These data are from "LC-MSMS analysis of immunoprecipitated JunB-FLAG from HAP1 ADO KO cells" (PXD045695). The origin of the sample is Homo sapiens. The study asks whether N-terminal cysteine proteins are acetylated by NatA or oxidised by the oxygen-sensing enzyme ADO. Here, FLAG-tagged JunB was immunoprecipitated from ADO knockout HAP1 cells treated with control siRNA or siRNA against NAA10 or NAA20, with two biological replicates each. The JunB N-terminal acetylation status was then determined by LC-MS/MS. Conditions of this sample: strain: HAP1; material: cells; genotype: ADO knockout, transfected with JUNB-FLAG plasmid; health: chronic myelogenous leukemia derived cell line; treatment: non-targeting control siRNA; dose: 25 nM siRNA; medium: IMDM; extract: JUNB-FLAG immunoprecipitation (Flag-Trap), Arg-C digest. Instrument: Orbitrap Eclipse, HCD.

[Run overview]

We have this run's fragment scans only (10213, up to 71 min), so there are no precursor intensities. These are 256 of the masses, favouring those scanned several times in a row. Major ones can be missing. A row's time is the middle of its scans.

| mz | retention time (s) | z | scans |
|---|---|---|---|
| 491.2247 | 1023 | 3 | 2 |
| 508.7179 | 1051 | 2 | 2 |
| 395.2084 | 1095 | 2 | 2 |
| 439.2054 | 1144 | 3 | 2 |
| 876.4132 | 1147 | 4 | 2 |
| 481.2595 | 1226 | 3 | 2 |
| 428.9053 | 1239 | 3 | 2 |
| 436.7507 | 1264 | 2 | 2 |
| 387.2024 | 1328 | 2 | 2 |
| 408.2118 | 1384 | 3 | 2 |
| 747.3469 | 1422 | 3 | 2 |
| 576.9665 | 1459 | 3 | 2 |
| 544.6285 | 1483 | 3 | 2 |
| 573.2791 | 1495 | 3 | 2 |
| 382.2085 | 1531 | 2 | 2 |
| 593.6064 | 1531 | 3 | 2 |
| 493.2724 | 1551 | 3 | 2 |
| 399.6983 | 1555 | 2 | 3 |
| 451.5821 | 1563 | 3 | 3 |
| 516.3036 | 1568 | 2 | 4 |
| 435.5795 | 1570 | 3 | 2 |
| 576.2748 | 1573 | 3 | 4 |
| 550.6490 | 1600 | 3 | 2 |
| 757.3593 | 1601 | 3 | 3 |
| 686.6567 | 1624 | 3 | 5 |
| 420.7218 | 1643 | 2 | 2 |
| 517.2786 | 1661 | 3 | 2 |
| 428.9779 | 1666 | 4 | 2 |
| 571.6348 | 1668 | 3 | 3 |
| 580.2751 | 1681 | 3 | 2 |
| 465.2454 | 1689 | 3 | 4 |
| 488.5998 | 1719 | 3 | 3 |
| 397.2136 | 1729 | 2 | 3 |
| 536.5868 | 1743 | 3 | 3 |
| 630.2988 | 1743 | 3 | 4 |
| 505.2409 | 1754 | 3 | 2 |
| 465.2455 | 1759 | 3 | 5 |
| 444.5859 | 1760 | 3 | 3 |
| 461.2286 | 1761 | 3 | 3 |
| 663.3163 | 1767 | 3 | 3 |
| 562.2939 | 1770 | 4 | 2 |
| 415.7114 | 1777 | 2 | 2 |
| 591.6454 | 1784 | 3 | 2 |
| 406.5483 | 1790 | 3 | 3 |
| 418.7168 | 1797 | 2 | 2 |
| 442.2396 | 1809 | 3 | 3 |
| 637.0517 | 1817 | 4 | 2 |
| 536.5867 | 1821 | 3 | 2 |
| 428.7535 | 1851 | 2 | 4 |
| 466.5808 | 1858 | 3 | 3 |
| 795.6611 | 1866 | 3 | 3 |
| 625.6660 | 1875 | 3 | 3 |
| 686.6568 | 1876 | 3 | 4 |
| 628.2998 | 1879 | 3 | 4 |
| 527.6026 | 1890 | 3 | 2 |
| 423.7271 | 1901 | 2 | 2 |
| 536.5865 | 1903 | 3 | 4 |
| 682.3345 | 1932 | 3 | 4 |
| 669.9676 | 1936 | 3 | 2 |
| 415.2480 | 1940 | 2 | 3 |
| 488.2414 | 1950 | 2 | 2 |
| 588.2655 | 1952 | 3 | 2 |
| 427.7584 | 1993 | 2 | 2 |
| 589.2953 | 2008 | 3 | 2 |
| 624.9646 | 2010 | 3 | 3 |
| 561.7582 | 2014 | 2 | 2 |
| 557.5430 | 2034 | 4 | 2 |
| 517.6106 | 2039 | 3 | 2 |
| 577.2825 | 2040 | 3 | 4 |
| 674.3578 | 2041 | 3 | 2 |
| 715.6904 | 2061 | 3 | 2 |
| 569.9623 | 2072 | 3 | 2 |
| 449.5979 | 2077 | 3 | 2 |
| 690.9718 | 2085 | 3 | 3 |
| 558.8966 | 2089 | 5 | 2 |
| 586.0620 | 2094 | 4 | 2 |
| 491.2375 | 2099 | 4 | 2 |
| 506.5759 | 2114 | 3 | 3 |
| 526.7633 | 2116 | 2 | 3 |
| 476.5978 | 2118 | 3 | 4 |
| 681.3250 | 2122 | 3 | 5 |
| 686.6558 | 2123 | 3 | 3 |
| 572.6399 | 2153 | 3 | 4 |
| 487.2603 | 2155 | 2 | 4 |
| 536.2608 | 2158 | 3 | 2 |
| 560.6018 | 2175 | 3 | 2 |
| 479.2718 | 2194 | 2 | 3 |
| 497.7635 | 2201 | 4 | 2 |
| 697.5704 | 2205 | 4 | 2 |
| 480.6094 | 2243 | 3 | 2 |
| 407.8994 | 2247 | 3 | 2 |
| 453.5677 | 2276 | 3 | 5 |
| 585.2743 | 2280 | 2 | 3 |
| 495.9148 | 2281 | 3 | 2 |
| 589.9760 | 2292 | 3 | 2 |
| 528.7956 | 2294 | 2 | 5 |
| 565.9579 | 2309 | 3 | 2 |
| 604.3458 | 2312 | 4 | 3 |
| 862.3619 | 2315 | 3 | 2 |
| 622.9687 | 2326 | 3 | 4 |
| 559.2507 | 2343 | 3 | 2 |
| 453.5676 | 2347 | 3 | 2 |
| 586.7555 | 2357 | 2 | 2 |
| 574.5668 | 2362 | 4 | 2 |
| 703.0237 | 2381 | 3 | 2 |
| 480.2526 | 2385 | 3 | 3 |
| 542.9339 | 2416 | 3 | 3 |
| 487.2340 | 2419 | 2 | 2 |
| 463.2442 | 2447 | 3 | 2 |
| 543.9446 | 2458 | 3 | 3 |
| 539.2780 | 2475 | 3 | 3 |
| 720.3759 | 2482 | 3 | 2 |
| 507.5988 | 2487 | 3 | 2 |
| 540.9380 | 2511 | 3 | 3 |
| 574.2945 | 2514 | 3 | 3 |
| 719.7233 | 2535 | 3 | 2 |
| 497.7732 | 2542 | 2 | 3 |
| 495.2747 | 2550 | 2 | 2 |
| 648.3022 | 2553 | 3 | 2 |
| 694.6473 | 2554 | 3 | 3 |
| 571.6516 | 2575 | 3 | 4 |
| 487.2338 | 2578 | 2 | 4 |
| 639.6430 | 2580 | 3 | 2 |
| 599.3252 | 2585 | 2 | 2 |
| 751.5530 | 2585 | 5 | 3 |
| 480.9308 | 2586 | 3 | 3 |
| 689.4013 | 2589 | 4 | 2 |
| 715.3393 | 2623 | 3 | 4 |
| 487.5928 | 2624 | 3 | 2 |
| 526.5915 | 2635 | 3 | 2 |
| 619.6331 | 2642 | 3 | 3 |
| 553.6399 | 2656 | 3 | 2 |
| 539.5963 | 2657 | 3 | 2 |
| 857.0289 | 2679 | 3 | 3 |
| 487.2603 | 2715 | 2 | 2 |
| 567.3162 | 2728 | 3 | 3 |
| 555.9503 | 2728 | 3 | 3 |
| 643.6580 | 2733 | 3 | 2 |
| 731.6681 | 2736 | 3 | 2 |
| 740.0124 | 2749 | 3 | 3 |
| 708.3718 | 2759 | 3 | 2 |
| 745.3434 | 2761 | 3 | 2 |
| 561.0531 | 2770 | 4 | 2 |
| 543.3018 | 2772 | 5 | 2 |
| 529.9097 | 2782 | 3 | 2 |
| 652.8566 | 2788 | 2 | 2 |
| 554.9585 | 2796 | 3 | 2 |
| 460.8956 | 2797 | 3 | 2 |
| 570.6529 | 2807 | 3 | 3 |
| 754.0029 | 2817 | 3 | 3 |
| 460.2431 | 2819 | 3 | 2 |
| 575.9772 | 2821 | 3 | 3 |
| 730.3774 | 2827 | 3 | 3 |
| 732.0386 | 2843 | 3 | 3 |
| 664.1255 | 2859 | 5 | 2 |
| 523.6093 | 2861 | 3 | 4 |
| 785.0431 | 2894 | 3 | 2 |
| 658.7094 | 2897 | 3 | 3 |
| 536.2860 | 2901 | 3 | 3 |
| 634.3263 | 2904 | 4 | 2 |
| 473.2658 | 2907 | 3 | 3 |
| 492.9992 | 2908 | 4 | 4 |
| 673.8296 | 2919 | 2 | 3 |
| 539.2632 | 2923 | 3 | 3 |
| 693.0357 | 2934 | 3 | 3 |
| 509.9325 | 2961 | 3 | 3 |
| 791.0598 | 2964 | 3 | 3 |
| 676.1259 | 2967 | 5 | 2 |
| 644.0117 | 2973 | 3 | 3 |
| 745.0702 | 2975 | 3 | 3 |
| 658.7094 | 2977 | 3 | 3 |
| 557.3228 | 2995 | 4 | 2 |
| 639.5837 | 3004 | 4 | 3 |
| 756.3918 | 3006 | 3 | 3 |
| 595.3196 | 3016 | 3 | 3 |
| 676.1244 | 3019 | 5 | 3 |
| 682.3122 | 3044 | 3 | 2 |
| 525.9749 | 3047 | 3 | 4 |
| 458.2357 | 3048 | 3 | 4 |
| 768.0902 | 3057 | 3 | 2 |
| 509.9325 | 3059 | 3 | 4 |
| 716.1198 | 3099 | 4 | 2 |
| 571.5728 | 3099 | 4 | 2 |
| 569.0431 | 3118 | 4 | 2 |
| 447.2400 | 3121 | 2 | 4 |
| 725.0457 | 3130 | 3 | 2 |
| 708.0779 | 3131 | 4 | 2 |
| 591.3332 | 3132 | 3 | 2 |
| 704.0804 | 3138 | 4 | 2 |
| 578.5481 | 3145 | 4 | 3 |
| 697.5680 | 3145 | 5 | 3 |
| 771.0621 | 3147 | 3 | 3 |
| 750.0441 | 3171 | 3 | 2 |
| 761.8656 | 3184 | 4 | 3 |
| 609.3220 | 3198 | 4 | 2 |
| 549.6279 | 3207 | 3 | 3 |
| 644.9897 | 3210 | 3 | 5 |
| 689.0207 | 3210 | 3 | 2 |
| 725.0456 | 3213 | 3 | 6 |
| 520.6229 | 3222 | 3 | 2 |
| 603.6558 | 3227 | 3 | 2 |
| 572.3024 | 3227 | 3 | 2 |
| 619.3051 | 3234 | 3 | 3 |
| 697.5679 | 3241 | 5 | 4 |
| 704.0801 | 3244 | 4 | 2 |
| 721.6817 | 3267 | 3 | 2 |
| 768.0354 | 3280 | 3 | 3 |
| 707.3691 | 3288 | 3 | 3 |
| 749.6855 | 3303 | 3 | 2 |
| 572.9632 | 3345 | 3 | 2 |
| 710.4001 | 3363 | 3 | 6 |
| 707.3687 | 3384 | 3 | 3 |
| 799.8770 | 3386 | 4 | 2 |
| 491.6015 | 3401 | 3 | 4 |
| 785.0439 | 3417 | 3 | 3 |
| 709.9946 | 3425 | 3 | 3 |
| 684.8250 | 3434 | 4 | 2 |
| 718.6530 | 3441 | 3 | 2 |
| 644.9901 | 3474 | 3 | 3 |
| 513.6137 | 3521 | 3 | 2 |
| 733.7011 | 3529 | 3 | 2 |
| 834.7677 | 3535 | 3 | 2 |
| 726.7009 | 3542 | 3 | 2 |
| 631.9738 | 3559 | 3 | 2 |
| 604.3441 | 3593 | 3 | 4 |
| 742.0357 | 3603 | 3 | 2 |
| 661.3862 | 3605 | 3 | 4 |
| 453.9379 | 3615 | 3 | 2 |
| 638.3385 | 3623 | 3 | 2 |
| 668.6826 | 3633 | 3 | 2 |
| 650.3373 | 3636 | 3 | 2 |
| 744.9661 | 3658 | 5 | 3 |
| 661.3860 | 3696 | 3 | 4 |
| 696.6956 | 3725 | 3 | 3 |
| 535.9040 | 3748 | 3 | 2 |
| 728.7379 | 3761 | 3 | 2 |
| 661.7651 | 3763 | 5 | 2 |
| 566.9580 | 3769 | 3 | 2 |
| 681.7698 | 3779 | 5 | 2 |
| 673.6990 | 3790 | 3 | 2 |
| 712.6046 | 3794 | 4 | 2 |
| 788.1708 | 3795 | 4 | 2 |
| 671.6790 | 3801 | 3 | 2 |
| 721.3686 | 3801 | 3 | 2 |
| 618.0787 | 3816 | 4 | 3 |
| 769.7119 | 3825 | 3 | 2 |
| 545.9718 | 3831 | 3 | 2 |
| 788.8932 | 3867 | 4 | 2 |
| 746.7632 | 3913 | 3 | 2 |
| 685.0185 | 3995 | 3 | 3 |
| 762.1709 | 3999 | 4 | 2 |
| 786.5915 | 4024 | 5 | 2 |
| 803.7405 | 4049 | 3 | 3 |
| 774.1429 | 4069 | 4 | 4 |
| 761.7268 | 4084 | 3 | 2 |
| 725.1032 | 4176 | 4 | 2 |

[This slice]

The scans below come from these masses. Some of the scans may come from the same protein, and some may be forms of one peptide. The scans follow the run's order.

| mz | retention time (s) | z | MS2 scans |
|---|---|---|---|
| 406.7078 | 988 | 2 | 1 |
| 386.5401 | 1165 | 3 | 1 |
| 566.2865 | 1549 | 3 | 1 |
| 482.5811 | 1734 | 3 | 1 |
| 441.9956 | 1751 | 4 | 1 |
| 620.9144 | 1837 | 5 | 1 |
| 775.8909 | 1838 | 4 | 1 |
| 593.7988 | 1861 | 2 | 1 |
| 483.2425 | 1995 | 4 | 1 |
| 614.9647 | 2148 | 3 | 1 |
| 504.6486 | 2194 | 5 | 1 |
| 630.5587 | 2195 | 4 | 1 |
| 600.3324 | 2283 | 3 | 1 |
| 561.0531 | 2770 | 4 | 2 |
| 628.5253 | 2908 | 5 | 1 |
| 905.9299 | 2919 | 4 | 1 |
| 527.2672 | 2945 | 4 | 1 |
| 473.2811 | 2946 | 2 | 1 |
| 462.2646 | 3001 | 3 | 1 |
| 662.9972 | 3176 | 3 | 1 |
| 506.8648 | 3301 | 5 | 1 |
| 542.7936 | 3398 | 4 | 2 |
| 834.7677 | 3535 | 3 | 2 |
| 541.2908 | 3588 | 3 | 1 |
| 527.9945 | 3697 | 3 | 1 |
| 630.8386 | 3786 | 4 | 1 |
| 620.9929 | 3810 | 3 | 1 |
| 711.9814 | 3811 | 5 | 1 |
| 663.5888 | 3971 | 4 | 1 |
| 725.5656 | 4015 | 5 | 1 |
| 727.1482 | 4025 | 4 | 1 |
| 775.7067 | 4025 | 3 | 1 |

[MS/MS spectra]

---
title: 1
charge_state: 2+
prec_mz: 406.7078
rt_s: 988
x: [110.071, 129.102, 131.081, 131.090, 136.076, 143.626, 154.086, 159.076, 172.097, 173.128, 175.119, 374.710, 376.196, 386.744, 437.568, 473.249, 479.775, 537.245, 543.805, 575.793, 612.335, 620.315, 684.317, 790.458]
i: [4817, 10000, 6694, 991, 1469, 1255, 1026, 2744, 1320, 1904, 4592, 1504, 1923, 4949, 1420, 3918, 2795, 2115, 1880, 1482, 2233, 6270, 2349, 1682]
Top hit: no confident match

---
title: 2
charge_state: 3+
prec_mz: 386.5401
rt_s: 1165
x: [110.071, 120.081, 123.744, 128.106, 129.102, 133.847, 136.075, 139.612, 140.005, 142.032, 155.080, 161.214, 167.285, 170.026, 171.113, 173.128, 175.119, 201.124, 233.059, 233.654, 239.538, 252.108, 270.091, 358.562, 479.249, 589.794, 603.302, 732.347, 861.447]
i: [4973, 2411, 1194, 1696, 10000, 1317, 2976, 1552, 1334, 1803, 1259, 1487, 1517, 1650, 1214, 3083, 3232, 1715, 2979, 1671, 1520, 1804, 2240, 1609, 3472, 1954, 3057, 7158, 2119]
Top hit: VTPKEWRNQ (probable, 90%)
Source protein: Cytochrome c oxidase subunit 7B, mitochondrial (COX7B, P24311)
Fragment assignments:
mz,ion
173.13,a2
201.12,b2
479.25,y7(2+)
603.30,y4
732.35,y5

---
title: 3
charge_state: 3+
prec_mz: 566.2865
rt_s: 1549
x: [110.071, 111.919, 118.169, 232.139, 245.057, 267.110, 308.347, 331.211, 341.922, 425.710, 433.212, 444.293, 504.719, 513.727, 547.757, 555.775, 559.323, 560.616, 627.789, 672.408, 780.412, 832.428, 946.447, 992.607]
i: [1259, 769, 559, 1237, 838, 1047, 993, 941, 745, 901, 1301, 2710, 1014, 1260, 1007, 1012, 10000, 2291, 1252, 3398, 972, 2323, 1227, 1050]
Top hit: HEKVQENC[+57.0215]IDLVGR (confident, 99%)
Source protein: Splicing factor 3B subunit 1 (SF3B1, O75533)
Fragment assignments:
mz,ion
110.07,immonium H
232.14,y2
267.11,b2
331.21,y3
433.21,b7(2+)
444.29,y4
504.72,b8-NH3(2+)
559.32,y5
560.62,precursor-NH3(3+)
672.41,y6
832.43,y7

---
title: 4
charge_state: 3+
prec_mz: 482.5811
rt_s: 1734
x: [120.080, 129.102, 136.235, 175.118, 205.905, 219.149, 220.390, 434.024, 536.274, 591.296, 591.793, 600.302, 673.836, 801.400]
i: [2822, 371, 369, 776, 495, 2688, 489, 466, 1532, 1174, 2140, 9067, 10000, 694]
Top hit: VFQNRFSTQYR (confident, 99%)
Source protein: Ubiquitin recognition factor in ER-associated degradation protein 1 (UFD1, Q92890)
Fragment assignments:
mz,ion
120.08,immonium F
175.12,y1
219.15,a2
536.27,y8(2+)
591.30,y9-H2O(2+)
591.79,y9-NH3(2+)
600.30,y9(2+)
673.84,y10(2+)
801.40,y6

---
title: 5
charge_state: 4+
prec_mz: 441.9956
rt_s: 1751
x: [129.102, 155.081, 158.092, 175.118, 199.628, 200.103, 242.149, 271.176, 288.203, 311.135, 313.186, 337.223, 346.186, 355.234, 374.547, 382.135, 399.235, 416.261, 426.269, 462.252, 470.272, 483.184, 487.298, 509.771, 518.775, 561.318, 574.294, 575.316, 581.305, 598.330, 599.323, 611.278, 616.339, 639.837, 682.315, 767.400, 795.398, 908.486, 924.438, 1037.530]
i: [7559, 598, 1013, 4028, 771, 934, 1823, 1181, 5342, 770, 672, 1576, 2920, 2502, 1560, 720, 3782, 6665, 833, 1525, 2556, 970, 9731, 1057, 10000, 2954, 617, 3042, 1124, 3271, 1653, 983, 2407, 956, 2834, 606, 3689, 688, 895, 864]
Top hit: [+42.0106]-AKIAKTHEDIEAQIR (confident, 98%)
Source protein: Splicing factor 3B subunit 1 (SF3B1, O75533)
Fragment assignments:
mz,ion
158.09,y1-NH3
175.12,y1
200.10,internal AQ
242.15,b2
271.18,y2-NH3
288.20,y2
313.19,internal AQI
337.22,b3-H2O
346.19,b9(3+)
355.23,b3
382.14,internal HED
399.24,y3-NH3
416.26,y3
426.27,b4
470.27,y4-NH3
483.18,internal THED
487.30,y4
509.77,b9-H2O(2+)
518.78,b9(2+)
575.32,b10(2+)
598.33,y5-H2O
616.34,y5
639.84,b11(2+)

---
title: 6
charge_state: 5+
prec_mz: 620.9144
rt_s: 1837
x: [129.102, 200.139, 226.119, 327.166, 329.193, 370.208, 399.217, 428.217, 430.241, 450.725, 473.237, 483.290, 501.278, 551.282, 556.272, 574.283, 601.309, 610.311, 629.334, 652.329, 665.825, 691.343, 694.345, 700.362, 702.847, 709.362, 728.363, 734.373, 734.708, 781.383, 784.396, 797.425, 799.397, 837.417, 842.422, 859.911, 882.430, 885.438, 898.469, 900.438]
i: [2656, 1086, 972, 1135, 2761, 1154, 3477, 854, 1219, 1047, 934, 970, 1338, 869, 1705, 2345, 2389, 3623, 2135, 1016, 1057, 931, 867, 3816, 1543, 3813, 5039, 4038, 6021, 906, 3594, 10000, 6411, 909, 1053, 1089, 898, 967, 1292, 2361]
Top hit: AKGSETPGATPGSKIWDPTPSHTPAGAATPGR (confident, 99%)
Source protein: Splicing factor 3B subunit 1 (SF3B1, O75533)
Fragment assignments:
mz,ion
200.14,b2
226.12,internal PGA
327.17,b4-NH3
329.19,y3
370.21,internal PGSK
399.22,y9(2+)
430.24,y4
450.73,b10(2+)
473.24,b5
483.29,internal PGSKI
501.28,y5
556.27,b6-H2O
574.28,b6
601.31,y13-H2O(2+)
610.31,y13(2+)
629.33,y7
652.33,y14-NH3(2+)
700.36,a8
709.36,y15(2+)
728.36,b8
734.37,y22(3+)
734.71,y22(3+) iso1
781.38,b9-H2O
797.43,y9
799.40,b9
842.42,b17(2+)
859.91,y17(2+)
882.43,b10-H2O
898.47,y10
900.44,b10

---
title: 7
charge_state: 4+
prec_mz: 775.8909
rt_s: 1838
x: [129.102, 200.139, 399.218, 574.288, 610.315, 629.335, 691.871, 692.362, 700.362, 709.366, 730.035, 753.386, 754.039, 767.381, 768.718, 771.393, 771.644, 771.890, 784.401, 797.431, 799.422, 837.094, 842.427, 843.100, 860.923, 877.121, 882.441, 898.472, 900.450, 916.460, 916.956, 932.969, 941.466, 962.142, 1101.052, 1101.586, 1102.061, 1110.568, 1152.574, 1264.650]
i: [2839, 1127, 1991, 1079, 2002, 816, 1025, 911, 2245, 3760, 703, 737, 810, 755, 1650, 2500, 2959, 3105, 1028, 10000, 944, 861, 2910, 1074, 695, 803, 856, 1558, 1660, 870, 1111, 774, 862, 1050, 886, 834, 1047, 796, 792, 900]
Same neutral mass as scan 6, at another charge and at about the same time. Shared peaks include that scan's b10, b17(2+), y7, y9, y9(2+), y10, y13(2+) and y15(2+).
Top hit: AKGSETPGATPGSKIWDPTPSHTPAGAATPGR (probable, 90%)
Source protein: Splicing factor 3B subunit 1 (SF3B1, O75533)
Fragment assignments:
mz,ion
200.14,b2
399.22,y9(2+)
574.29,b6
610.32,y13(2+)
629.34,y7
691.87,b15(2+)
700.36,y8
709.37,y15(2+)
768.72,b23(3+)
771.39,precursor-H2O(4+)
771.64,precursor-NH3(4+)
771.89,precursor-NH3(4+) iso1
797.43,y9
842.43,b17(2+)
843.10,y26(3+)
882.44,b10-H2O
898.47,y10
900.45,b10
916.46,y18(2+)
916.96,y18(2+) iso1
932.97,b19-NH3(2+)
941.47,b19(2+)
1101.05,y22(2+)
1102.06,b22(2+)
1152.57,b23(2+)

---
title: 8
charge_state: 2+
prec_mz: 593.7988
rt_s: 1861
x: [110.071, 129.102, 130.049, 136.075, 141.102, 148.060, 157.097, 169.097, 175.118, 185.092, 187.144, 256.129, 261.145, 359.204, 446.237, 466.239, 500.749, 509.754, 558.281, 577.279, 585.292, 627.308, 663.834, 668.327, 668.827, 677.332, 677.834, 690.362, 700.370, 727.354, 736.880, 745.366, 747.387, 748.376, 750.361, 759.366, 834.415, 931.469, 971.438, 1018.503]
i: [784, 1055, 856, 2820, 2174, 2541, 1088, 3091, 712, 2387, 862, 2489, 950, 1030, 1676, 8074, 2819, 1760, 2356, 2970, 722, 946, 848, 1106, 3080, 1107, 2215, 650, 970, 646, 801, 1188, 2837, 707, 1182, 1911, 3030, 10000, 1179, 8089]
Top hit: APSPSGLMSPSR (confident, 99%)
Source protein: Calmodulin-regulated spectrin-associated protein 3 (CAMSAP3, Q9P1Y5)
Fragment assignments:
mz,ion
141.10,a2
157.10,internal PS-CO
169.10,b2
175.12,y1
185.09,internal PS
256.13,b3
359.20,y3
446.24,y4
466.24,y9(2+)
500.75,y10-H2O(2+)
509.75,y10(2+)
558.28,y11(2+)
577.28,y5
585.29,precursor-NH3(2+)
690.36,y6
747.39,y7
834.42,y8
931.47,y9
1018.50,y10

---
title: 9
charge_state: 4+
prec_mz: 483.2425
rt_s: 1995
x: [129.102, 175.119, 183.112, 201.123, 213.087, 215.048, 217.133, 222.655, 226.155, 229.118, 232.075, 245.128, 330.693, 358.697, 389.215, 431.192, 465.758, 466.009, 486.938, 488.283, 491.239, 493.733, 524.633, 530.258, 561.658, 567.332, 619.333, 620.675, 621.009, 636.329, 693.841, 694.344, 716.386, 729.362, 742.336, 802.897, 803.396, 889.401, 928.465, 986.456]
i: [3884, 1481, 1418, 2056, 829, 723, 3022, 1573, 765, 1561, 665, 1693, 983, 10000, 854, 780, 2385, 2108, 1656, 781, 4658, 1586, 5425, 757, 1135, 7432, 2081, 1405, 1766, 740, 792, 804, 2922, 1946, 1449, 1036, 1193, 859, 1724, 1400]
Top hit: LDPFADGGKTPDPKMNAR (confident, 99%)
Source protein: Splicing factor 3B subunit 1 (SF3B1, O75533)
Fragment assignments:
mz,ion
175.12,y1
201.12,a2
229.12,b2
358.70,y6(2+)
431.19,internal DPFA
491.24,y4
619.33,y5
636.33,y12(2+)
693.84,y13(2+)
694.34,y13(2+) iso1
716.39,y6
729.36,y14(2+)
802.90,y15(2+)
803.40,y15(2+) iso1
928.47,y8

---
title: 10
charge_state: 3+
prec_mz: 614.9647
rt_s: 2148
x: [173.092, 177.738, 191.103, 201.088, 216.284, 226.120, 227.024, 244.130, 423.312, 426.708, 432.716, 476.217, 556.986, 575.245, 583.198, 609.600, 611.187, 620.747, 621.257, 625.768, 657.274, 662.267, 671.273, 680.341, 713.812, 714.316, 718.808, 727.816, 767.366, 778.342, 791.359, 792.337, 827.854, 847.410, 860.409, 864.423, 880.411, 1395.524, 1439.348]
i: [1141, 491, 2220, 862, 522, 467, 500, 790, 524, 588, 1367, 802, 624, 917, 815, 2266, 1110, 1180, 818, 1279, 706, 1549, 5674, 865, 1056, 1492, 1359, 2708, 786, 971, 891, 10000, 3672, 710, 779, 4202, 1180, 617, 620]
Top hit: NSMNKTGFVPSNYVER (probable, 90%)
Source protein: SH2/SH3 adapter protein NCK1 (NCK1, P16333)
Fragment assignments:
mz,ion
432.72,y7(2+)
680.34,y5
767.37,y6
847.41,y7-NH3
864.42,y7
880.41,b8

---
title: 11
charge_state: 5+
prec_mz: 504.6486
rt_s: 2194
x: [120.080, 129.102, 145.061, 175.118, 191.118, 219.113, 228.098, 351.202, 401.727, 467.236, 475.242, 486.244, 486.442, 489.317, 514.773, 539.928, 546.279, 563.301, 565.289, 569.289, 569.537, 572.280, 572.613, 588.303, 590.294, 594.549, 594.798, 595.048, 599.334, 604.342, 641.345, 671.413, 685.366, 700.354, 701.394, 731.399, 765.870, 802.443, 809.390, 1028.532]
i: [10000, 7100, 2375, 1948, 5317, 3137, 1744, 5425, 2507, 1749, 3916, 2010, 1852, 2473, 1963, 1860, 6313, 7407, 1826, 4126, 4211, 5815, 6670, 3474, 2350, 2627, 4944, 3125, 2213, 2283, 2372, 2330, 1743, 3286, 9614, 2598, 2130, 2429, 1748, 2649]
Top hit: GSTGSLKSSPSMSHMEALGKAWNR (probable, 90%)
Source protein: Calmodulin-regulated spectrin-associated protein 3 (CAMSAP3, Q9P1Y5)
Fragment assignments:
mz,ion
145.06,b2
175.12,y1
228.10,b3-H2O
467.24,y12(3+)
475.24,y3
486.24,b11-H2O(2+)
539.93,y14(3+)
546.28,y4
572.28,y15(3+)
572.61,y15(3+) iso1
588.30,y10(2+)
700.35,y12(2+)
731.40,y6
765.87,y13(2+)
809.39,y14(2+)
Likely co-fragmented peptide: FASASIKIAPPETPDSKVR [z=4] - b2 219.11, y4 489.32, y5 604.34, y6 701.39, y7 802.44, y9 1028.53

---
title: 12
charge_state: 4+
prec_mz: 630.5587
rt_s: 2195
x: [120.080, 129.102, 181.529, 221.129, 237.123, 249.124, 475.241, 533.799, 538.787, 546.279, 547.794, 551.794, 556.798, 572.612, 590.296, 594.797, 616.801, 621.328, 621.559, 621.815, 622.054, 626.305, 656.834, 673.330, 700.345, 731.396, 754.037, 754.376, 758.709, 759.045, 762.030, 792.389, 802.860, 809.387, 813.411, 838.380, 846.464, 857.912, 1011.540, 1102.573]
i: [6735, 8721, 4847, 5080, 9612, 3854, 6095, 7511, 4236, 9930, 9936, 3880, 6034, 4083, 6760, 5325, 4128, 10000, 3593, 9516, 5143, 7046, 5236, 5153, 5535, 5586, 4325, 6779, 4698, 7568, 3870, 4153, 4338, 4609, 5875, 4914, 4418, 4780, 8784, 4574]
The same neutral mass as scan 11, at another charge and at about the same time. The peaks in common include that scan's y3, y4, y6, y12(2+) and y14(2+).
Top hit: GSTGSLKSSPSMSHMEALGKAWNR (probable, 90%)
Source protein: Calmodulin-regulated spectrin-associated protein 3 (CAMSAP3, Q9P1Y5)
Fragment assignments:
mz,ion
475.24,y3
546.28,y4
626.31,precursor-NH3(4+)
656.83,y11(2+)
700.35,y12(2+)
731.40,y6
758.71,y21(3+)
759.05,y21(3+) iso1
792.39,y22(3+)
802.86,b16(2+)
809.39,y14(2+)
838.38,b17(2+)
857.91,y15(2+)

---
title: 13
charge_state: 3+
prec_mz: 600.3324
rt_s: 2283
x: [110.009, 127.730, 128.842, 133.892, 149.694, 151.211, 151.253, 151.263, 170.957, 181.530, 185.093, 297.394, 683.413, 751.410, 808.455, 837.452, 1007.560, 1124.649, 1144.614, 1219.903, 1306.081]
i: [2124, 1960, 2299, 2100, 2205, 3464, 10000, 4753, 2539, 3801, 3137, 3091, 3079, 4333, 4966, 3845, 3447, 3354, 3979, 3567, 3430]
Top hit: SPLTQKHGLGYSLLER (probable, 90%)
Source protein: Helicase MOV-10 (MOV10, Q9HCE1)
Fragment assignments:
mz,ion
185.09,b2
751.41,y13(2+)
837.45,y7
1007.56,y9
1144.61,y10

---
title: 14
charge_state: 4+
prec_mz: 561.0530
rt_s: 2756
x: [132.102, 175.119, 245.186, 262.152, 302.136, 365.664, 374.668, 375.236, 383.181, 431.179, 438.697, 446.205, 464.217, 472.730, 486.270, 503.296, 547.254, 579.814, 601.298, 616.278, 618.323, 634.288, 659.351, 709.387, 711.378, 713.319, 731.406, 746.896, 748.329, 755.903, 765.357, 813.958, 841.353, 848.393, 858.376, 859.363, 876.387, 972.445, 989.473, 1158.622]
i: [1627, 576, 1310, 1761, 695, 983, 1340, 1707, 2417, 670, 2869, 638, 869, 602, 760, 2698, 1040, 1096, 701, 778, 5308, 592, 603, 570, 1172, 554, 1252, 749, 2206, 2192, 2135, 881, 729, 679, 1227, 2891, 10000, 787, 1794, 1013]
Top hit: SDVEKGGKIIMPPSALDQLSR (probable, 90%)
Source protein: Ubiquitin recognition factor in ER-associated degradation protein 1 (UFD1, Q92890)
Fragment assignments:
mz,ion
175.12,y1
262.15,y2
302.14,b3
375.24,y3
431.18,b4
486.27,y4-NH3
503.30,y4
579.81,b11(2+)
601.30,y5-NH3
618.32,y5
711.38,b14-H2O(2+)
731.41,y6
746.90,b15-H2O(2+)
755.90,b15(2+)
1158.62,b11
Likely co-fragmented peptide: YPGQTSNQII [z=2] - y1 132.10, y2 245.19, b4 446.21, b5 547.25, b6 634.29, b7 748.33, b8 876.39, b9 989.47

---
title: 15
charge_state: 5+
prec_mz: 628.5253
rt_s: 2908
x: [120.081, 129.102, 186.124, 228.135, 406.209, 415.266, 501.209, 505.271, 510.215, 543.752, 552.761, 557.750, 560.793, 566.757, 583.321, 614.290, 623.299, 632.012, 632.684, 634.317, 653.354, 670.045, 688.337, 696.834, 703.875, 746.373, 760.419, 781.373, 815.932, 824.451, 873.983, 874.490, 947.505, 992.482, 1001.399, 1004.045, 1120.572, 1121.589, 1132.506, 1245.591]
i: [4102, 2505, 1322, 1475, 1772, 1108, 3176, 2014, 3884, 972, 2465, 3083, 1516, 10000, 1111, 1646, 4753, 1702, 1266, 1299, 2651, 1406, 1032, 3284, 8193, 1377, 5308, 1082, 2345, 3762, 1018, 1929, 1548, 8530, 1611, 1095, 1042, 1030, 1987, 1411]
Top hit: EHLGHESDNLLFVQITGKKPNFEVGSSR (confident, 99%)
Source protein: Anamorsin (CIAPIN1, Q6FI81)
Fragment assignments:
mz,ion
120.08,immonium F
186.12,internal GK
228.14,internal NL
406.21,y4
415.27,internal TGKK
501.21,b9-H2O(2+)
505.27,y5
510.22,b9(2+)
557.75,b10-H2O(2+)
560.79,y10(2+)
566.76,b10(2+)
614.29,b11-H2O(2+)
623.30,b11(2+)
632.01,y17(3+)
634.32,y6
653.35,y12(2+)
696.83,b12(2+)
703.88,y13(2+)
746.37,b13(2+)
760.42,y14(2+)
815.93,y15-NH3(2+)
824.45,y15(2+)
873.98,y16(2+)
874.49,y16(2+) iso1
992.48,y9
1120.57,y10
1132.51,b10
1245.59,b11

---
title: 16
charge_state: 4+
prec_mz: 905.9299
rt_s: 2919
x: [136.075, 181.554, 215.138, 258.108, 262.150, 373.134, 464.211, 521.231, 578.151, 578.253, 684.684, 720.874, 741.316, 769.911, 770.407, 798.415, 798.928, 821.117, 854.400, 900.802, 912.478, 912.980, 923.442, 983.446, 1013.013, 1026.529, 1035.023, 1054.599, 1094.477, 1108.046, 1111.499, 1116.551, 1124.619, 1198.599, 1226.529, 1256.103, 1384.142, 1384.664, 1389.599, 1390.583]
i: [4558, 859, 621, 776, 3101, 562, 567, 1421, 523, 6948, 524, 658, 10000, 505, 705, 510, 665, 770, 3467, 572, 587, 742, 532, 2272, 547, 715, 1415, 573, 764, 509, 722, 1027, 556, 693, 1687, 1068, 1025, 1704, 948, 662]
Top hit: EIQGKKAALDEAQGVGLDSTGYYDQEIYGGSDSR (probable, 90%)
Source protein: Splicing factor 3B subunit 1 (SF3B1, O75533)
Fragment assignments:
mz,ion
136.08,immonium Y
215.14,a2
258.11,internal QE
262.15,y2
373.13,internal DQE
464.21,y4
521.23,y5
578.25,y6
741.32,y7
769.91,b15(2+)
770.41,b15(2+) iso1
798.42,b16(2+)
854.40,y8
912.48,b18(2+)
912.98,b18(2+) iso1
983.45,y9
1035.02,b21(2+)
1054.60,b10
1094.48,y10-NH3
1108.05,b22-NH3(2+)
1111.50,y10
1116.55,b22(2+)
1226.53,y11
1384.14,b26(2+)
1389.60,y12

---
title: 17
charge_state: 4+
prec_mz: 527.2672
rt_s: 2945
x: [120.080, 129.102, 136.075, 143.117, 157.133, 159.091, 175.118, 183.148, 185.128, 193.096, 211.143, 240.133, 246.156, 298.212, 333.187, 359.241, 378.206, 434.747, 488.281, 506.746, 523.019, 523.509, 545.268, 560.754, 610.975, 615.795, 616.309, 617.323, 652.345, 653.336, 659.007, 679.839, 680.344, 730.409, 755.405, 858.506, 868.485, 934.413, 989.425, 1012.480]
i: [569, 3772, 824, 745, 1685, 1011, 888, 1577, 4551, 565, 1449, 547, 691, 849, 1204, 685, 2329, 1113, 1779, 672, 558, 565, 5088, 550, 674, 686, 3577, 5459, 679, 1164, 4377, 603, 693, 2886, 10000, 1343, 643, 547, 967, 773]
Top hit: MKEREEMWQKIEELAR (confident, 99%)
Source protein: Serine/threonine-protein phosphatase 2A 56 kDa regulatory subunit delta isoform (PPP2R5D, Q14738)
Fragment assignments:
mz,ion
159.09,immonium W
175.12,y1
246.16,y2
359.24,y3
488.28,y4
560.75,b8(2+)
616.31,y14(3+)
617.32,y5
652.35,y10(2+)
659.01,y15(3+)
730.41,y6
858.51,y7
934.41,b7
Likely co-fragmented peptide: ALLPLPDGTR [z=2] - b2 185.13, b3 298.21, y3 333.19, y5 545.27, y7 755.41, y8 868.49

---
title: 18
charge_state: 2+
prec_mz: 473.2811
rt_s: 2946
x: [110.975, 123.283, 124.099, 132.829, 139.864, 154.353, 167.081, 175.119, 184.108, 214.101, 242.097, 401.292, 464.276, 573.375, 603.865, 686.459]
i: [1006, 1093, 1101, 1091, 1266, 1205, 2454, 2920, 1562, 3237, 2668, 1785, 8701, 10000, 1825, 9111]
Top hit: QMITALLR (confident, 99%)
Source protein: Ankyrin repeat domain-containing protein 13C (ANKRD13C, Q8N6S4)
Fragment assignments:
mz,ion
175.12,y1
242.10,b2-H2O
401.29,y3
464.28,precursor-H2O(2+)
573.38,y5
686.46,y6

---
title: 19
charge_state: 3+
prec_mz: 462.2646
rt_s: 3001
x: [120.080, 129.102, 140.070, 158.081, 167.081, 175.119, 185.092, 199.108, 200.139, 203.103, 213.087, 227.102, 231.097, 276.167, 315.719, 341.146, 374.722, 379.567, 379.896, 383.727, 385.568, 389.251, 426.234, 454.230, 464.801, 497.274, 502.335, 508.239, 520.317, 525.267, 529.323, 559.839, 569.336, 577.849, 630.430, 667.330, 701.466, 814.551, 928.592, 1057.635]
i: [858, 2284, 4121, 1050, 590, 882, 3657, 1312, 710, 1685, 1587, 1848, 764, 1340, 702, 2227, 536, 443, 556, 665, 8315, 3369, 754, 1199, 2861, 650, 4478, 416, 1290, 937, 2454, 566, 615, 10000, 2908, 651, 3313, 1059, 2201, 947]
Top hit: ETPENLAKLLTR (confident, 99%)
Source protein: Phenylalanine--tRNA ligase beta subunit (FARSB, Q9NSD9)
Fragment assignments:
mz,ion
175.12,y1
199.11,internal TP
200.14,internal AK
203.10,a2
213.09,b2-H2O
227.10,internal PE
231.10,b2
276.17,y2
315.72,y5(2+)
341.15,internal PEN
385.57,y10(3+)
389.25,y3
454.23,internal PENL
464.80,y8(2+)
502.34,y4
520.32,y9-H2O(2+)
525.27,internal PENLA
529.32,y9(2+)
569.34,y10-NH3(2+)
577.85,y10(2+)
630.43,y5
701.47,y6
814.55,y7
928.59,y8
1057.64,y9

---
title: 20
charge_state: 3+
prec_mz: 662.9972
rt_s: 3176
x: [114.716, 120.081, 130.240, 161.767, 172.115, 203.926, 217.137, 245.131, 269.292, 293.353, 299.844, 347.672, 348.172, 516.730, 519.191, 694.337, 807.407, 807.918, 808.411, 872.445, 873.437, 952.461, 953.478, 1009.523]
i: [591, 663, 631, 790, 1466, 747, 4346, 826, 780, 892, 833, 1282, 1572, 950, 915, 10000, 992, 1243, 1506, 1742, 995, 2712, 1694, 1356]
Top hit: LDFSC[+57.0215]NKITTIPVC[+57.0215]YR (possible, 60%) or other (possible, 40%)
Source protein: DISP complex protein LRCH3 (LRCH3, Q96II8), if the peptide is right
Fragment assignments:
mz,ion
120.08,immonium F
347.67,y5(2+)
694.34,y5
807.41,y6
1009.52,y8

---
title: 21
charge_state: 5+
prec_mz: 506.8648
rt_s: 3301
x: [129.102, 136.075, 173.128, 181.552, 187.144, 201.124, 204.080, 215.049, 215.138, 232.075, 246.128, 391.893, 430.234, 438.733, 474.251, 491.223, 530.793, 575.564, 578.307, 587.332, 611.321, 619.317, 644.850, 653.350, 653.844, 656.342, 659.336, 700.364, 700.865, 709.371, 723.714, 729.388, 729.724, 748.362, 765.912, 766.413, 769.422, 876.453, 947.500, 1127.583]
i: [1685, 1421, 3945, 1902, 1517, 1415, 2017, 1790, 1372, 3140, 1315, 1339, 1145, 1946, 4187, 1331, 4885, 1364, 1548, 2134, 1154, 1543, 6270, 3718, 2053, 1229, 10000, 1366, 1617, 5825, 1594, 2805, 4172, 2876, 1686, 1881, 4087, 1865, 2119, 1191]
Top hit: AC[+57.0215]LERIQELEDLLAKEKDNSR (confident, 99%)
Source protein: Lamin-B1 (LMNB1, P20700)
Fragment assignments:
mz,ion
204.08,a2
232.08,b2
391.89,y10(3+)
430.23,y11(3+)
438.73,y7(2+)
474.25,y8(2+)
491.22,y4
530.79,y9(2+)
587.33,y10(2+)
619.32,y5
644.85,y11(2+)
700.36,y12-H2O(2+)
700.87,y12-H2O(2+) iso1
709.37,y12(2+)
729.39,y18(3+)
729.72,y18(3+) iso1
748.36,y6
765.91,y13(2+)
766.41,y13(2+) iso1
876.45,y7
947.50,y8

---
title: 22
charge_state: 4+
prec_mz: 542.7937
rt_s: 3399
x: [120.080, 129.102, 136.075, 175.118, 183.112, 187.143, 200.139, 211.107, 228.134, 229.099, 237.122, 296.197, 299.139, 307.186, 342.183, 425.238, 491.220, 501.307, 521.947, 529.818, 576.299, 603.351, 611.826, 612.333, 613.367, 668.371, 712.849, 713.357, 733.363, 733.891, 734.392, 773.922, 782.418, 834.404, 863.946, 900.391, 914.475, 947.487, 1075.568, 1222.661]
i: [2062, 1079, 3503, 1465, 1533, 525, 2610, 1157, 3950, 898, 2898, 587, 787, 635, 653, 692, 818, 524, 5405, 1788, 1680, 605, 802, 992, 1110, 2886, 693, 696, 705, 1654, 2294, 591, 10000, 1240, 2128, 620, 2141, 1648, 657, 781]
Top hit: LNITYPMLFKLTNKNSDR (confident, 99%)
Source protein: Ubiquitin recognition factor in ER-associated degradation protein 1 (UFD1, Q92890)
Fragment assignments:
mz,ion
120.08,immonium F
136.08,immonium Y
175.12,y1
200.14,a2
211.11,b2-NH3
228.13,b2
229.10,internal PM
342.18,internal PML
425.24,b4-NH3
491.22,y4
521.95,y13(3+)
576.30,y14(3+)
611.83,y10(2+)
612.33,y10(2+) iso1
668.37,y11(2+)
733.36,y6
733.89,y12(2+)
734.39,y12(2+) iso1
782.42,y13(2+)
834.40,y7
863.95,y14(2+)
914.48,y15(2+)
947.49,y8
1222.66,y10

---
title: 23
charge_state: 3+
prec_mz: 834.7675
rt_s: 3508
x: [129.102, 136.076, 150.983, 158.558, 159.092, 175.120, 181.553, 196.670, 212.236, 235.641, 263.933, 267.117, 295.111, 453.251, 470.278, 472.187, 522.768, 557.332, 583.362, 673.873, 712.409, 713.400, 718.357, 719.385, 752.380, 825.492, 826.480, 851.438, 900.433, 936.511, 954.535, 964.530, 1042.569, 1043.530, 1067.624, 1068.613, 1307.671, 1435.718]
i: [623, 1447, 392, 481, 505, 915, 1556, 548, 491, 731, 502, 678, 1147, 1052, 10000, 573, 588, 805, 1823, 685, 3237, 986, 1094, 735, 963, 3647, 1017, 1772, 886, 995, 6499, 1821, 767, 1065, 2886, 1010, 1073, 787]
Top hit: MYLKSEVIGDGNQIEIEIPPTR (probable, 90%)
Source protein: Phenylalanine--tRNA ligase beta subunit (FARSB, Q9NSD9)
Fragment assignments:
mz,ion
136.08,immonium Y
175.12,y1
235.64,y4(2+)
267.12,a2
295.11,b2
453.25,y4-NH3
470.28,y4
583.36,y5
712.41,y6
718.36,b13(2+)
752.38,b6
825.49,y7
851.44,b7
936.51,y8-H2O
954.54,y8
964.53,b8
1067.62,y9
1435.72,b13

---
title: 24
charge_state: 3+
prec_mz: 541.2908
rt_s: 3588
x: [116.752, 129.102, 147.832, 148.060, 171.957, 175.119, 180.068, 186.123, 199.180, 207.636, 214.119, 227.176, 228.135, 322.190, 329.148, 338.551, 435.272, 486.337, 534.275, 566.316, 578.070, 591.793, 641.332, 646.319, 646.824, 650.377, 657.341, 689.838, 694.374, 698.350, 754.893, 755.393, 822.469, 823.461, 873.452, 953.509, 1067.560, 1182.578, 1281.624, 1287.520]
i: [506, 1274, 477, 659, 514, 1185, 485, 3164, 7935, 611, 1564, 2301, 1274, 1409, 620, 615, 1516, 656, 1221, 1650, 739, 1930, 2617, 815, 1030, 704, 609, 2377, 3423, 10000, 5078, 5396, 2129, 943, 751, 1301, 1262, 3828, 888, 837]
Top hit: ILNVDNMKQMIFR (confident, 99%)
Source protein: TBC1 domain family member 15 (TBC1D15, Q8TC07)
Fragment assignments:
mz,ion
175.12,y1
186.12,internal NV-CO
199.18,a2
214.12,internal NV
227.18,b2
228.14,internal LN
322.19,y2
329.15,internal NVD
435.27,y3
534.28,y8(2+)
566.32,y4
591.79,y9(2+)
641.33,y10(2+)
689.84,y11-NH3(2+)
694.37,y5
698.35,y11(2+)
754.89,y12(2+)
755.39,y12(2+) iso1
822.47,y6
953.51,y7
1067.56,y8
1182.58,y9

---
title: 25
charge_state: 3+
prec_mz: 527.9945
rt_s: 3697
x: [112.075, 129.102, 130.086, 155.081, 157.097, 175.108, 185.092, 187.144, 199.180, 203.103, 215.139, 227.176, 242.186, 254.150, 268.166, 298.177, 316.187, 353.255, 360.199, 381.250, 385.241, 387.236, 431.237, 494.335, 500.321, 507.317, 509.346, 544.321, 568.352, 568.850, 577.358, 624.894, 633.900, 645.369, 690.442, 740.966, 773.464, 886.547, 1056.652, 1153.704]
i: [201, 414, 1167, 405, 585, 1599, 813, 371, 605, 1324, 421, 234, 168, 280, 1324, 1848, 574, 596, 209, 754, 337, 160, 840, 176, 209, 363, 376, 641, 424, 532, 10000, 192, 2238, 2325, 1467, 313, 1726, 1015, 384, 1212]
Top hit: TTLLPGLLKTIAANR (confident, 99%)
Source protein: Phenylalanine--tRNA ligase beta subunit (FARSB, Q9NSD9)
Fragment assignments:
mz,ion
155.08,internal PG
175.11,a2
185.09,b2-H2O
187.14,internal TL-CO
199.18,internal LL-CO
203.10,b2
215.14,internal TL
227.18,internal LL
242.19,internal LK
268.17,internal LPG
298.18,b3-H2O
316.19,b3
360.20,y3
381.25,internal LLPG
387.24,y7(2+)
431.24,y4
500.32,y9(2+)
509.35,internal PGLLK
544.32,y5
568.35,y11-H2O(2+)
568.85,y11-NH3(2+)
577.36,y11(2+)
624.89,y12-H2O(2+)
633.90,y12(2+)
645.37,y6
690.44,y13(2+)
740.97,y14(2+)
773.46,y7
886.55,y8
1056.65,y10
1153.70,y11

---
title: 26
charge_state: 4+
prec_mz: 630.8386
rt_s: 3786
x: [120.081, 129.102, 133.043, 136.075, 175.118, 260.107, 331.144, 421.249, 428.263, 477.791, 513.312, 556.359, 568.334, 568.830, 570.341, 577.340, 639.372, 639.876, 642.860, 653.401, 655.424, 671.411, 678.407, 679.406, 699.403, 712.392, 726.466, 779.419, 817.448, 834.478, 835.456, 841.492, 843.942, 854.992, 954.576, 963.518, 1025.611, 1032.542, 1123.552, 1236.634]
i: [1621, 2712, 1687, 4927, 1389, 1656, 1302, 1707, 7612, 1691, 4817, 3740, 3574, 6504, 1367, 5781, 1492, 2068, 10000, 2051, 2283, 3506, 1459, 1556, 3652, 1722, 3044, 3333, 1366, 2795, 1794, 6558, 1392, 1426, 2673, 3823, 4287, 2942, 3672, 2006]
Top hit: KLVQTTYEC[+57.0215]LMQAIDAVKPGVR (confident, 99%)
Source protein: Methionine aminopeptidase 1 (METAP1, P53582)
Fragment assignments:
mz,ion
133.04,immonium C(cam)
136.08,immonium Y
175.12,y1
260.11,internal MQ
331.14,internal MQA
421.25,y8(2+)
428.26,y4
477.79,y9(2+)
513.31,y10(2+)
556.36,y5
568.33,y11-H2O(2+)
568.83,y11-NH3(2+)
577.34,y11(2+)
642.86,y12(2+)
653.40,b6-H2O
655.42,y6
671.41,b6
699.40,y13(2+)
726.47,y7
779.42,y14(2+)
817.45,b7-NH3
834.48,b7
841.49,y8
843.94,y15(2+)
954.58,y9
963.52,b8
1025.61,y10
1123.55,b9
1236.63,b10

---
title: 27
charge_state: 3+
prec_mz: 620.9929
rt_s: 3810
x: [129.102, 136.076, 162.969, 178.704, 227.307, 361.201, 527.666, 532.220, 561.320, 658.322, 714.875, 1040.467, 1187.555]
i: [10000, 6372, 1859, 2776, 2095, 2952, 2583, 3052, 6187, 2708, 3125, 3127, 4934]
Top hit: GVYLLKFDNSYSLWR (probable, 90%)
Source protein: Golgi resident protein GCP60 (ACBD3, Q9H3P7)
Fragment assignments:
mz,ion
129.10,a2
136.08,immonium Y
361.20,y2
561.32,y4
658.32,y10(2+)
714.88,y11(2+)
1040.47,y8
1187.56,y9

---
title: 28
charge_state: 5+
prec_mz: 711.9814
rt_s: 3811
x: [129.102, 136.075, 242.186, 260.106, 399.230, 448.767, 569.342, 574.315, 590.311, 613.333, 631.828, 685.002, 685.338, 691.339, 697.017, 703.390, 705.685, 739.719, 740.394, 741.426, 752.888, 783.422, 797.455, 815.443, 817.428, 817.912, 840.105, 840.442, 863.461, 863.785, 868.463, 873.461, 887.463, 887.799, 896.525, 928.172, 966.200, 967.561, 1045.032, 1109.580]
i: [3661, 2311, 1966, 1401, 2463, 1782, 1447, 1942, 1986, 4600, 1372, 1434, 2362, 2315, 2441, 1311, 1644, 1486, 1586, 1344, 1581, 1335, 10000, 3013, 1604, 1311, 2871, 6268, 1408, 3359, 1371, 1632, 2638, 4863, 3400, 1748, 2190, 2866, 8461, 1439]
Top hit: LAREVLDVAAGMIKPGVTTEEIDHAVHLAC[+57.0215]IAR (probable, 90%)
Source protein: Methionine aminopeptidase 1 (METAP1, P53582)
Fragment assignments:
mz,ion
242.19,internal IK
260.11,internal AGM
399.23,b7(2+)
448.77,b8(2+)
569.34,b5
574.32,y10(2+)
590.31,y5
631.83,y11(2+)
697.02,y19(3+)
703.39,y6
739.72,y20(3+)
752.89,y13(2+)
797.46,b7
840.11,y23(3+)
840.44,y23(3+) iso1
863.79,y24(3+)
887.46,y25(3+)
887.80,y25(3+) iso1
896.53,b8
967.56,b9
1045.03,y19(2+)

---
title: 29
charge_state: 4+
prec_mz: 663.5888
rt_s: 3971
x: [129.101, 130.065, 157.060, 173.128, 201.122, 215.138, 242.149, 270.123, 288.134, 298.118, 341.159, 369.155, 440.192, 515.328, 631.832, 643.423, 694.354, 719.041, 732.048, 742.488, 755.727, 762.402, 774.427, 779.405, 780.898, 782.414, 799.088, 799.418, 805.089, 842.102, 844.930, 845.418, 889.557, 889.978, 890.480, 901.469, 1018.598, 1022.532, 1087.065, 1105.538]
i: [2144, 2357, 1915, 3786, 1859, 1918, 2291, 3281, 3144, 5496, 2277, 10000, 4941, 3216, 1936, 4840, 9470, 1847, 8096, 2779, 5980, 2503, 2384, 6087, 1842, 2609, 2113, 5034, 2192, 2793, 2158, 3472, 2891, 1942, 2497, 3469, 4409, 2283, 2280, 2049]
Top hit: EWAALGNMSKEDAMVEFVKLLNR (confident, 99%)
Source protein: Golgi resident protein GCP60 (ACBD3, Q9H3P7)
Fragment assignments:
mz,ion
242.15,internal ALG
288.13,a2
298.12,b2-H2O
369.16,b3-H2O
440.19,b4-H2O
515.33,y4
643.42,y5
694.35,y18(3+)
732.05,y19(3+)
742.49,y6
755.73,y20(3+)
779.41,y21(3+)
782.41,y13(2+)
889.56,y7
889.98,y15(2+)
890.48,y15(2+) iso1
1018.60,y8

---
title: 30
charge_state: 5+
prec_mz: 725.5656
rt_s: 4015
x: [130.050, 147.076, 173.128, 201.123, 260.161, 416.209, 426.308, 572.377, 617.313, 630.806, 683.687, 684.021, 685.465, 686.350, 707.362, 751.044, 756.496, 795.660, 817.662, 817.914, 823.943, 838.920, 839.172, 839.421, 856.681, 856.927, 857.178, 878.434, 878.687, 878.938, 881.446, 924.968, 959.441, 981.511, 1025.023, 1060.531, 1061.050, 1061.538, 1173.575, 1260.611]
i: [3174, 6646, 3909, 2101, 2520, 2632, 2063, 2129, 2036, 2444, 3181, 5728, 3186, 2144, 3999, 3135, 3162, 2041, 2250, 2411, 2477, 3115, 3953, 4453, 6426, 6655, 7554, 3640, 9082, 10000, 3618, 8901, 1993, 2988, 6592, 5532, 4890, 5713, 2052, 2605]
Top hit: ISASSATRELDELMASLSDFKIQGLEQRADGER (probable, 90%)
Source protein: Paxillin (PXN, P49023)
Fragment assignments:
mz,ion
173.13,a2
201.12,b2
416.21,y7(2+)
630.81,b12(2+)
683.69,y18(3+)
684.02,y18(3+) iso1
686.35,y12(2+)
707.36,y19(3+)
751.04,y20(3+)
823.94,y14(2+)
881.45,y15(2+)
924.97,y16(2+)
981.51,y17(2+)
1025.02,y18(2+)
1060.53,y19(2+)
1260.61,b12

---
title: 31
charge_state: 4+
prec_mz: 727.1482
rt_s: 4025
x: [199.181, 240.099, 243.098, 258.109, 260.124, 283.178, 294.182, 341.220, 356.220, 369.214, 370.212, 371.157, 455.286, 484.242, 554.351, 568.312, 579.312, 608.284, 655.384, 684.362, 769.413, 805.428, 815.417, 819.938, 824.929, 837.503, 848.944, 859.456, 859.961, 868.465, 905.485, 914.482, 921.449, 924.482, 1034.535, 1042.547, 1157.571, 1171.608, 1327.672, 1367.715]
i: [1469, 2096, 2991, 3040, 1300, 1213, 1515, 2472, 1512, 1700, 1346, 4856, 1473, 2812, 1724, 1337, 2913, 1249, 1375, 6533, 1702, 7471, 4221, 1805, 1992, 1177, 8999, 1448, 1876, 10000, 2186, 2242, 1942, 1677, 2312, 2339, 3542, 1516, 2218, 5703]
Top hit: LLEVVTSISDIPTGIPVHLELASMTNR (probable, 90%)
Source protein: ADP-dependent glucokinase (ADPGK, Q9BRR6)
Fragment assignments:
mz,ion
199.18,a2
356.22,b3
369.21,internal IPTG
455.29,b4
554.35,b5
579.31,y16(3+)
608.28,y5
684.36,y12(2+)
769.41,y14(2+)
819.94,y15(2+)
859.46,y16-H2O(2+)
859.96,y16-H2O(2+) iso1
868.47,y16(2+)
921.45,y8
1034.54,y9
1367.72,y12

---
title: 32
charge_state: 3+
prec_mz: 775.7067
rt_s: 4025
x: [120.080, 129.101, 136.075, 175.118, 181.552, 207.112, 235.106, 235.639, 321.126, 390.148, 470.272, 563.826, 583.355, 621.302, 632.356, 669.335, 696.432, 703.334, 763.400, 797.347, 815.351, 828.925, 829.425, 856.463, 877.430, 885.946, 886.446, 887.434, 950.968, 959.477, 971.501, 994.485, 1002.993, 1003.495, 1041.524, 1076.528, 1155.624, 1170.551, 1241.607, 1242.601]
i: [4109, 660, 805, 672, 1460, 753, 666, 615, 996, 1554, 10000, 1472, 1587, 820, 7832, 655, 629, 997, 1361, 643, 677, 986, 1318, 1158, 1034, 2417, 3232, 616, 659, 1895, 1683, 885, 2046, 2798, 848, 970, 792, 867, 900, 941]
Top hit: [+42.0106]-MFSFNMFDHPIPRVFQNR (confident, 99%)
Source protein: Ubiquitin recognition factor in ER-associated degradation protein 1 (UFD1, Q92890)
Fragment assignments:
mz,ion
120.08,immonium F
175.12,y1
207.11,internal FS-CO
235.11,internal FS
321.13,b2
390.15,b3-H2O
563.83,y9(2+)
632.36,y10(2+)
763.40,y12(2+)
828.93,y13(2+)
829.43,y13(2+) iso1
877.43,y14-NH3(2+)
885.95,y14(2+)
886.45,y14(2+) iso1
950.97,y15-NH3(2+)
959.48,y15(2+)
994.49,y16-NH3(2+)
1002.99,y16(2+)
1003.50,y16(2+) iso1
1076.53,y17(2+)

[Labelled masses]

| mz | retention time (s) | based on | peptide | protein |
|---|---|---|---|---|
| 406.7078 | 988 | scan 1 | unassigned | - |
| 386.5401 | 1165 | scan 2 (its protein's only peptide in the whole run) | VTPKEWRNQ | COX7B (rests on one peptide) |
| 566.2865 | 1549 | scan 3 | HEKVQENC[+57.0215]IDLVGR | SF3B1 |
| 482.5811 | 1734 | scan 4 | VFQNRFSTQYR | UFD1 |
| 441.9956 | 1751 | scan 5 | [+42.0106]-AKIAKTHEDIEAQIR | SF3B1 |
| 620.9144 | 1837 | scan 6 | AKGSETPGATPGSKIWDPTPSHTPAGAATPGR | SF3B1 |
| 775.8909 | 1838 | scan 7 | AKGSETPGATPGSKIWDPTPSHTPAGAATPGR | SF3B1 |
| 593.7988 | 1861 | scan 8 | APSPSGLMSPSR | CAMSAP3 |
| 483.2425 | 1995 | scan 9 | LDPFADGGKTPDPKMNAR | SF3B1 |
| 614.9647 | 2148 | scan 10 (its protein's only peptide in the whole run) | NSMNKTGFVPSNYVER | NCK1 (rests on one peptide) |
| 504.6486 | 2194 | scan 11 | GSTGSLKSSPSMSHMEALGKAWNR | CAMSAP3 |
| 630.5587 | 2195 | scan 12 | GSTGSLKSSPSMSHMEALGKAWNR | CAMSAP3 |
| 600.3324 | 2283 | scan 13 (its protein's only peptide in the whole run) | SPLTQKHGLGYSLLER | MOV10 (rests on one peptide) |
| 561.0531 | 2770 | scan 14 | SDVEKGGKIIMPPSALDQLSR | UFD1 |
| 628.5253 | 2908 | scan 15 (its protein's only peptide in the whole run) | EHLGHESDNLLFVQITGKKPNFEVGSSR | CIAPIN1 (rests on one peptide) |
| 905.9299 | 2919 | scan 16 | EIQGKKAALDEAQGVGLDSTGYYDQEIYGGSDSR | SF3B1 |
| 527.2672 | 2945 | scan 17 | MKEREEMWQKIEELAR | PPP2R5D |
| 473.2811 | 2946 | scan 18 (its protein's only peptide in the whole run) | QMITALLR | ANKRD13C (rests on one peptide) |
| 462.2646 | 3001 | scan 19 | ETPENLAKLLTR | FARSB |
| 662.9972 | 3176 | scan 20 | LDFSC[+57.0215]NKITTIPVC[+57.0215]YR (uncertain) | LRCH3, if the peptide is right |
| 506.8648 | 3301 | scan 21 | AC[+57.0215]LERIQELEDLLAKEKDNSR | LMNB1 |
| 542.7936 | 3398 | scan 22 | LNITYPMLFKLTNKNSDR | UFD1 |
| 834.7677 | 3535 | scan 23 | MYLKSEVIGDGNQIEIEIPPTR | FARSB |
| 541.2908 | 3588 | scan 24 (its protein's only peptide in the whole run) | ILNVDNMKQMIFR | TBC1D15 (rests on one peptide) |
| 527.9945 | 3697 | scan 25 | TTLLPGLLKTIAANR | FARSB |
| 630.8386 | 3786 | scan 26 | KLVQTTYEC[+57.0215]LMQAIDAVKPGVR | METAP1 |
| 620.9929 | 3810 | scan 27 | GVYLLKFDNSYSLWR | ACBD3 |
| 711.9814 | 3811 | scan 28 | LAREVLDVAAGMIKPGVTTEEIDHAVHLAC[+57.0215]IAR | METAP1 |
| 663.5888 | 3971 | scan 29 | EWAALGNMSKEDAMVEFVKLLNR | ACBD3 |
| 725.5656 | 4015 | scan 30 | ISASSATRELDELMASLSDFKIQGLEQRADGER | PXN |
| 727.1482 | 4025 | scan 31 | LLEVVTSISDIPTGIPVHLELASMTNR | ADPGK |
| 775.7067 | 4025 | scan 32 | [+42.0106]-MFSFNMFDHPIPRVFQNR | UFD1 |

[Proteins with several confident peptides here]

- Scans 3, 5, 6, 7, 9 and 16: 5 peptides of Splicing factor 3B subunit 1 (SF3B1, O75533). These scans cover residues 2-50, 133-150, 239-270 and 1028-1041 of its 1304 residues.
- Scans 4, 14, 22 and 32: 4 peptides of Ubiquitin recognition factor in ER-associated degradation protein 1 (UFD1, Q92890). These scans cover residues 1-24 and 38-76 of its 307 residues.
- Scans 8, 11 and 12: 2 peptides of Calmodulin-regulated spectrin-associated protein 3 (CAMSAP3, Q9P1Y5). These scans cover residues 372-395 and 1072-1083 of its 1249 residues.
- Scans 19, 23 and 25: 3 peptides of Phenylalanine--tRNA ligase beta subunit (FARSB, Q9NSD9). These scans cover residues 322-355 and 452-466 of its 589 residues.
- Scans 26 and 28: 2 peptides of Methionine aminopeptidase 1 (METAP1, P53582). These scans cover residues 145-177 and 247-268 of its 386 residues.
- Scans 27 and 29: 2 peptides of Golgi resident protein GCP60 (ACBD3, Q9H3P7). These scans cover residues 145-167 and 502-516 of its 528 residues.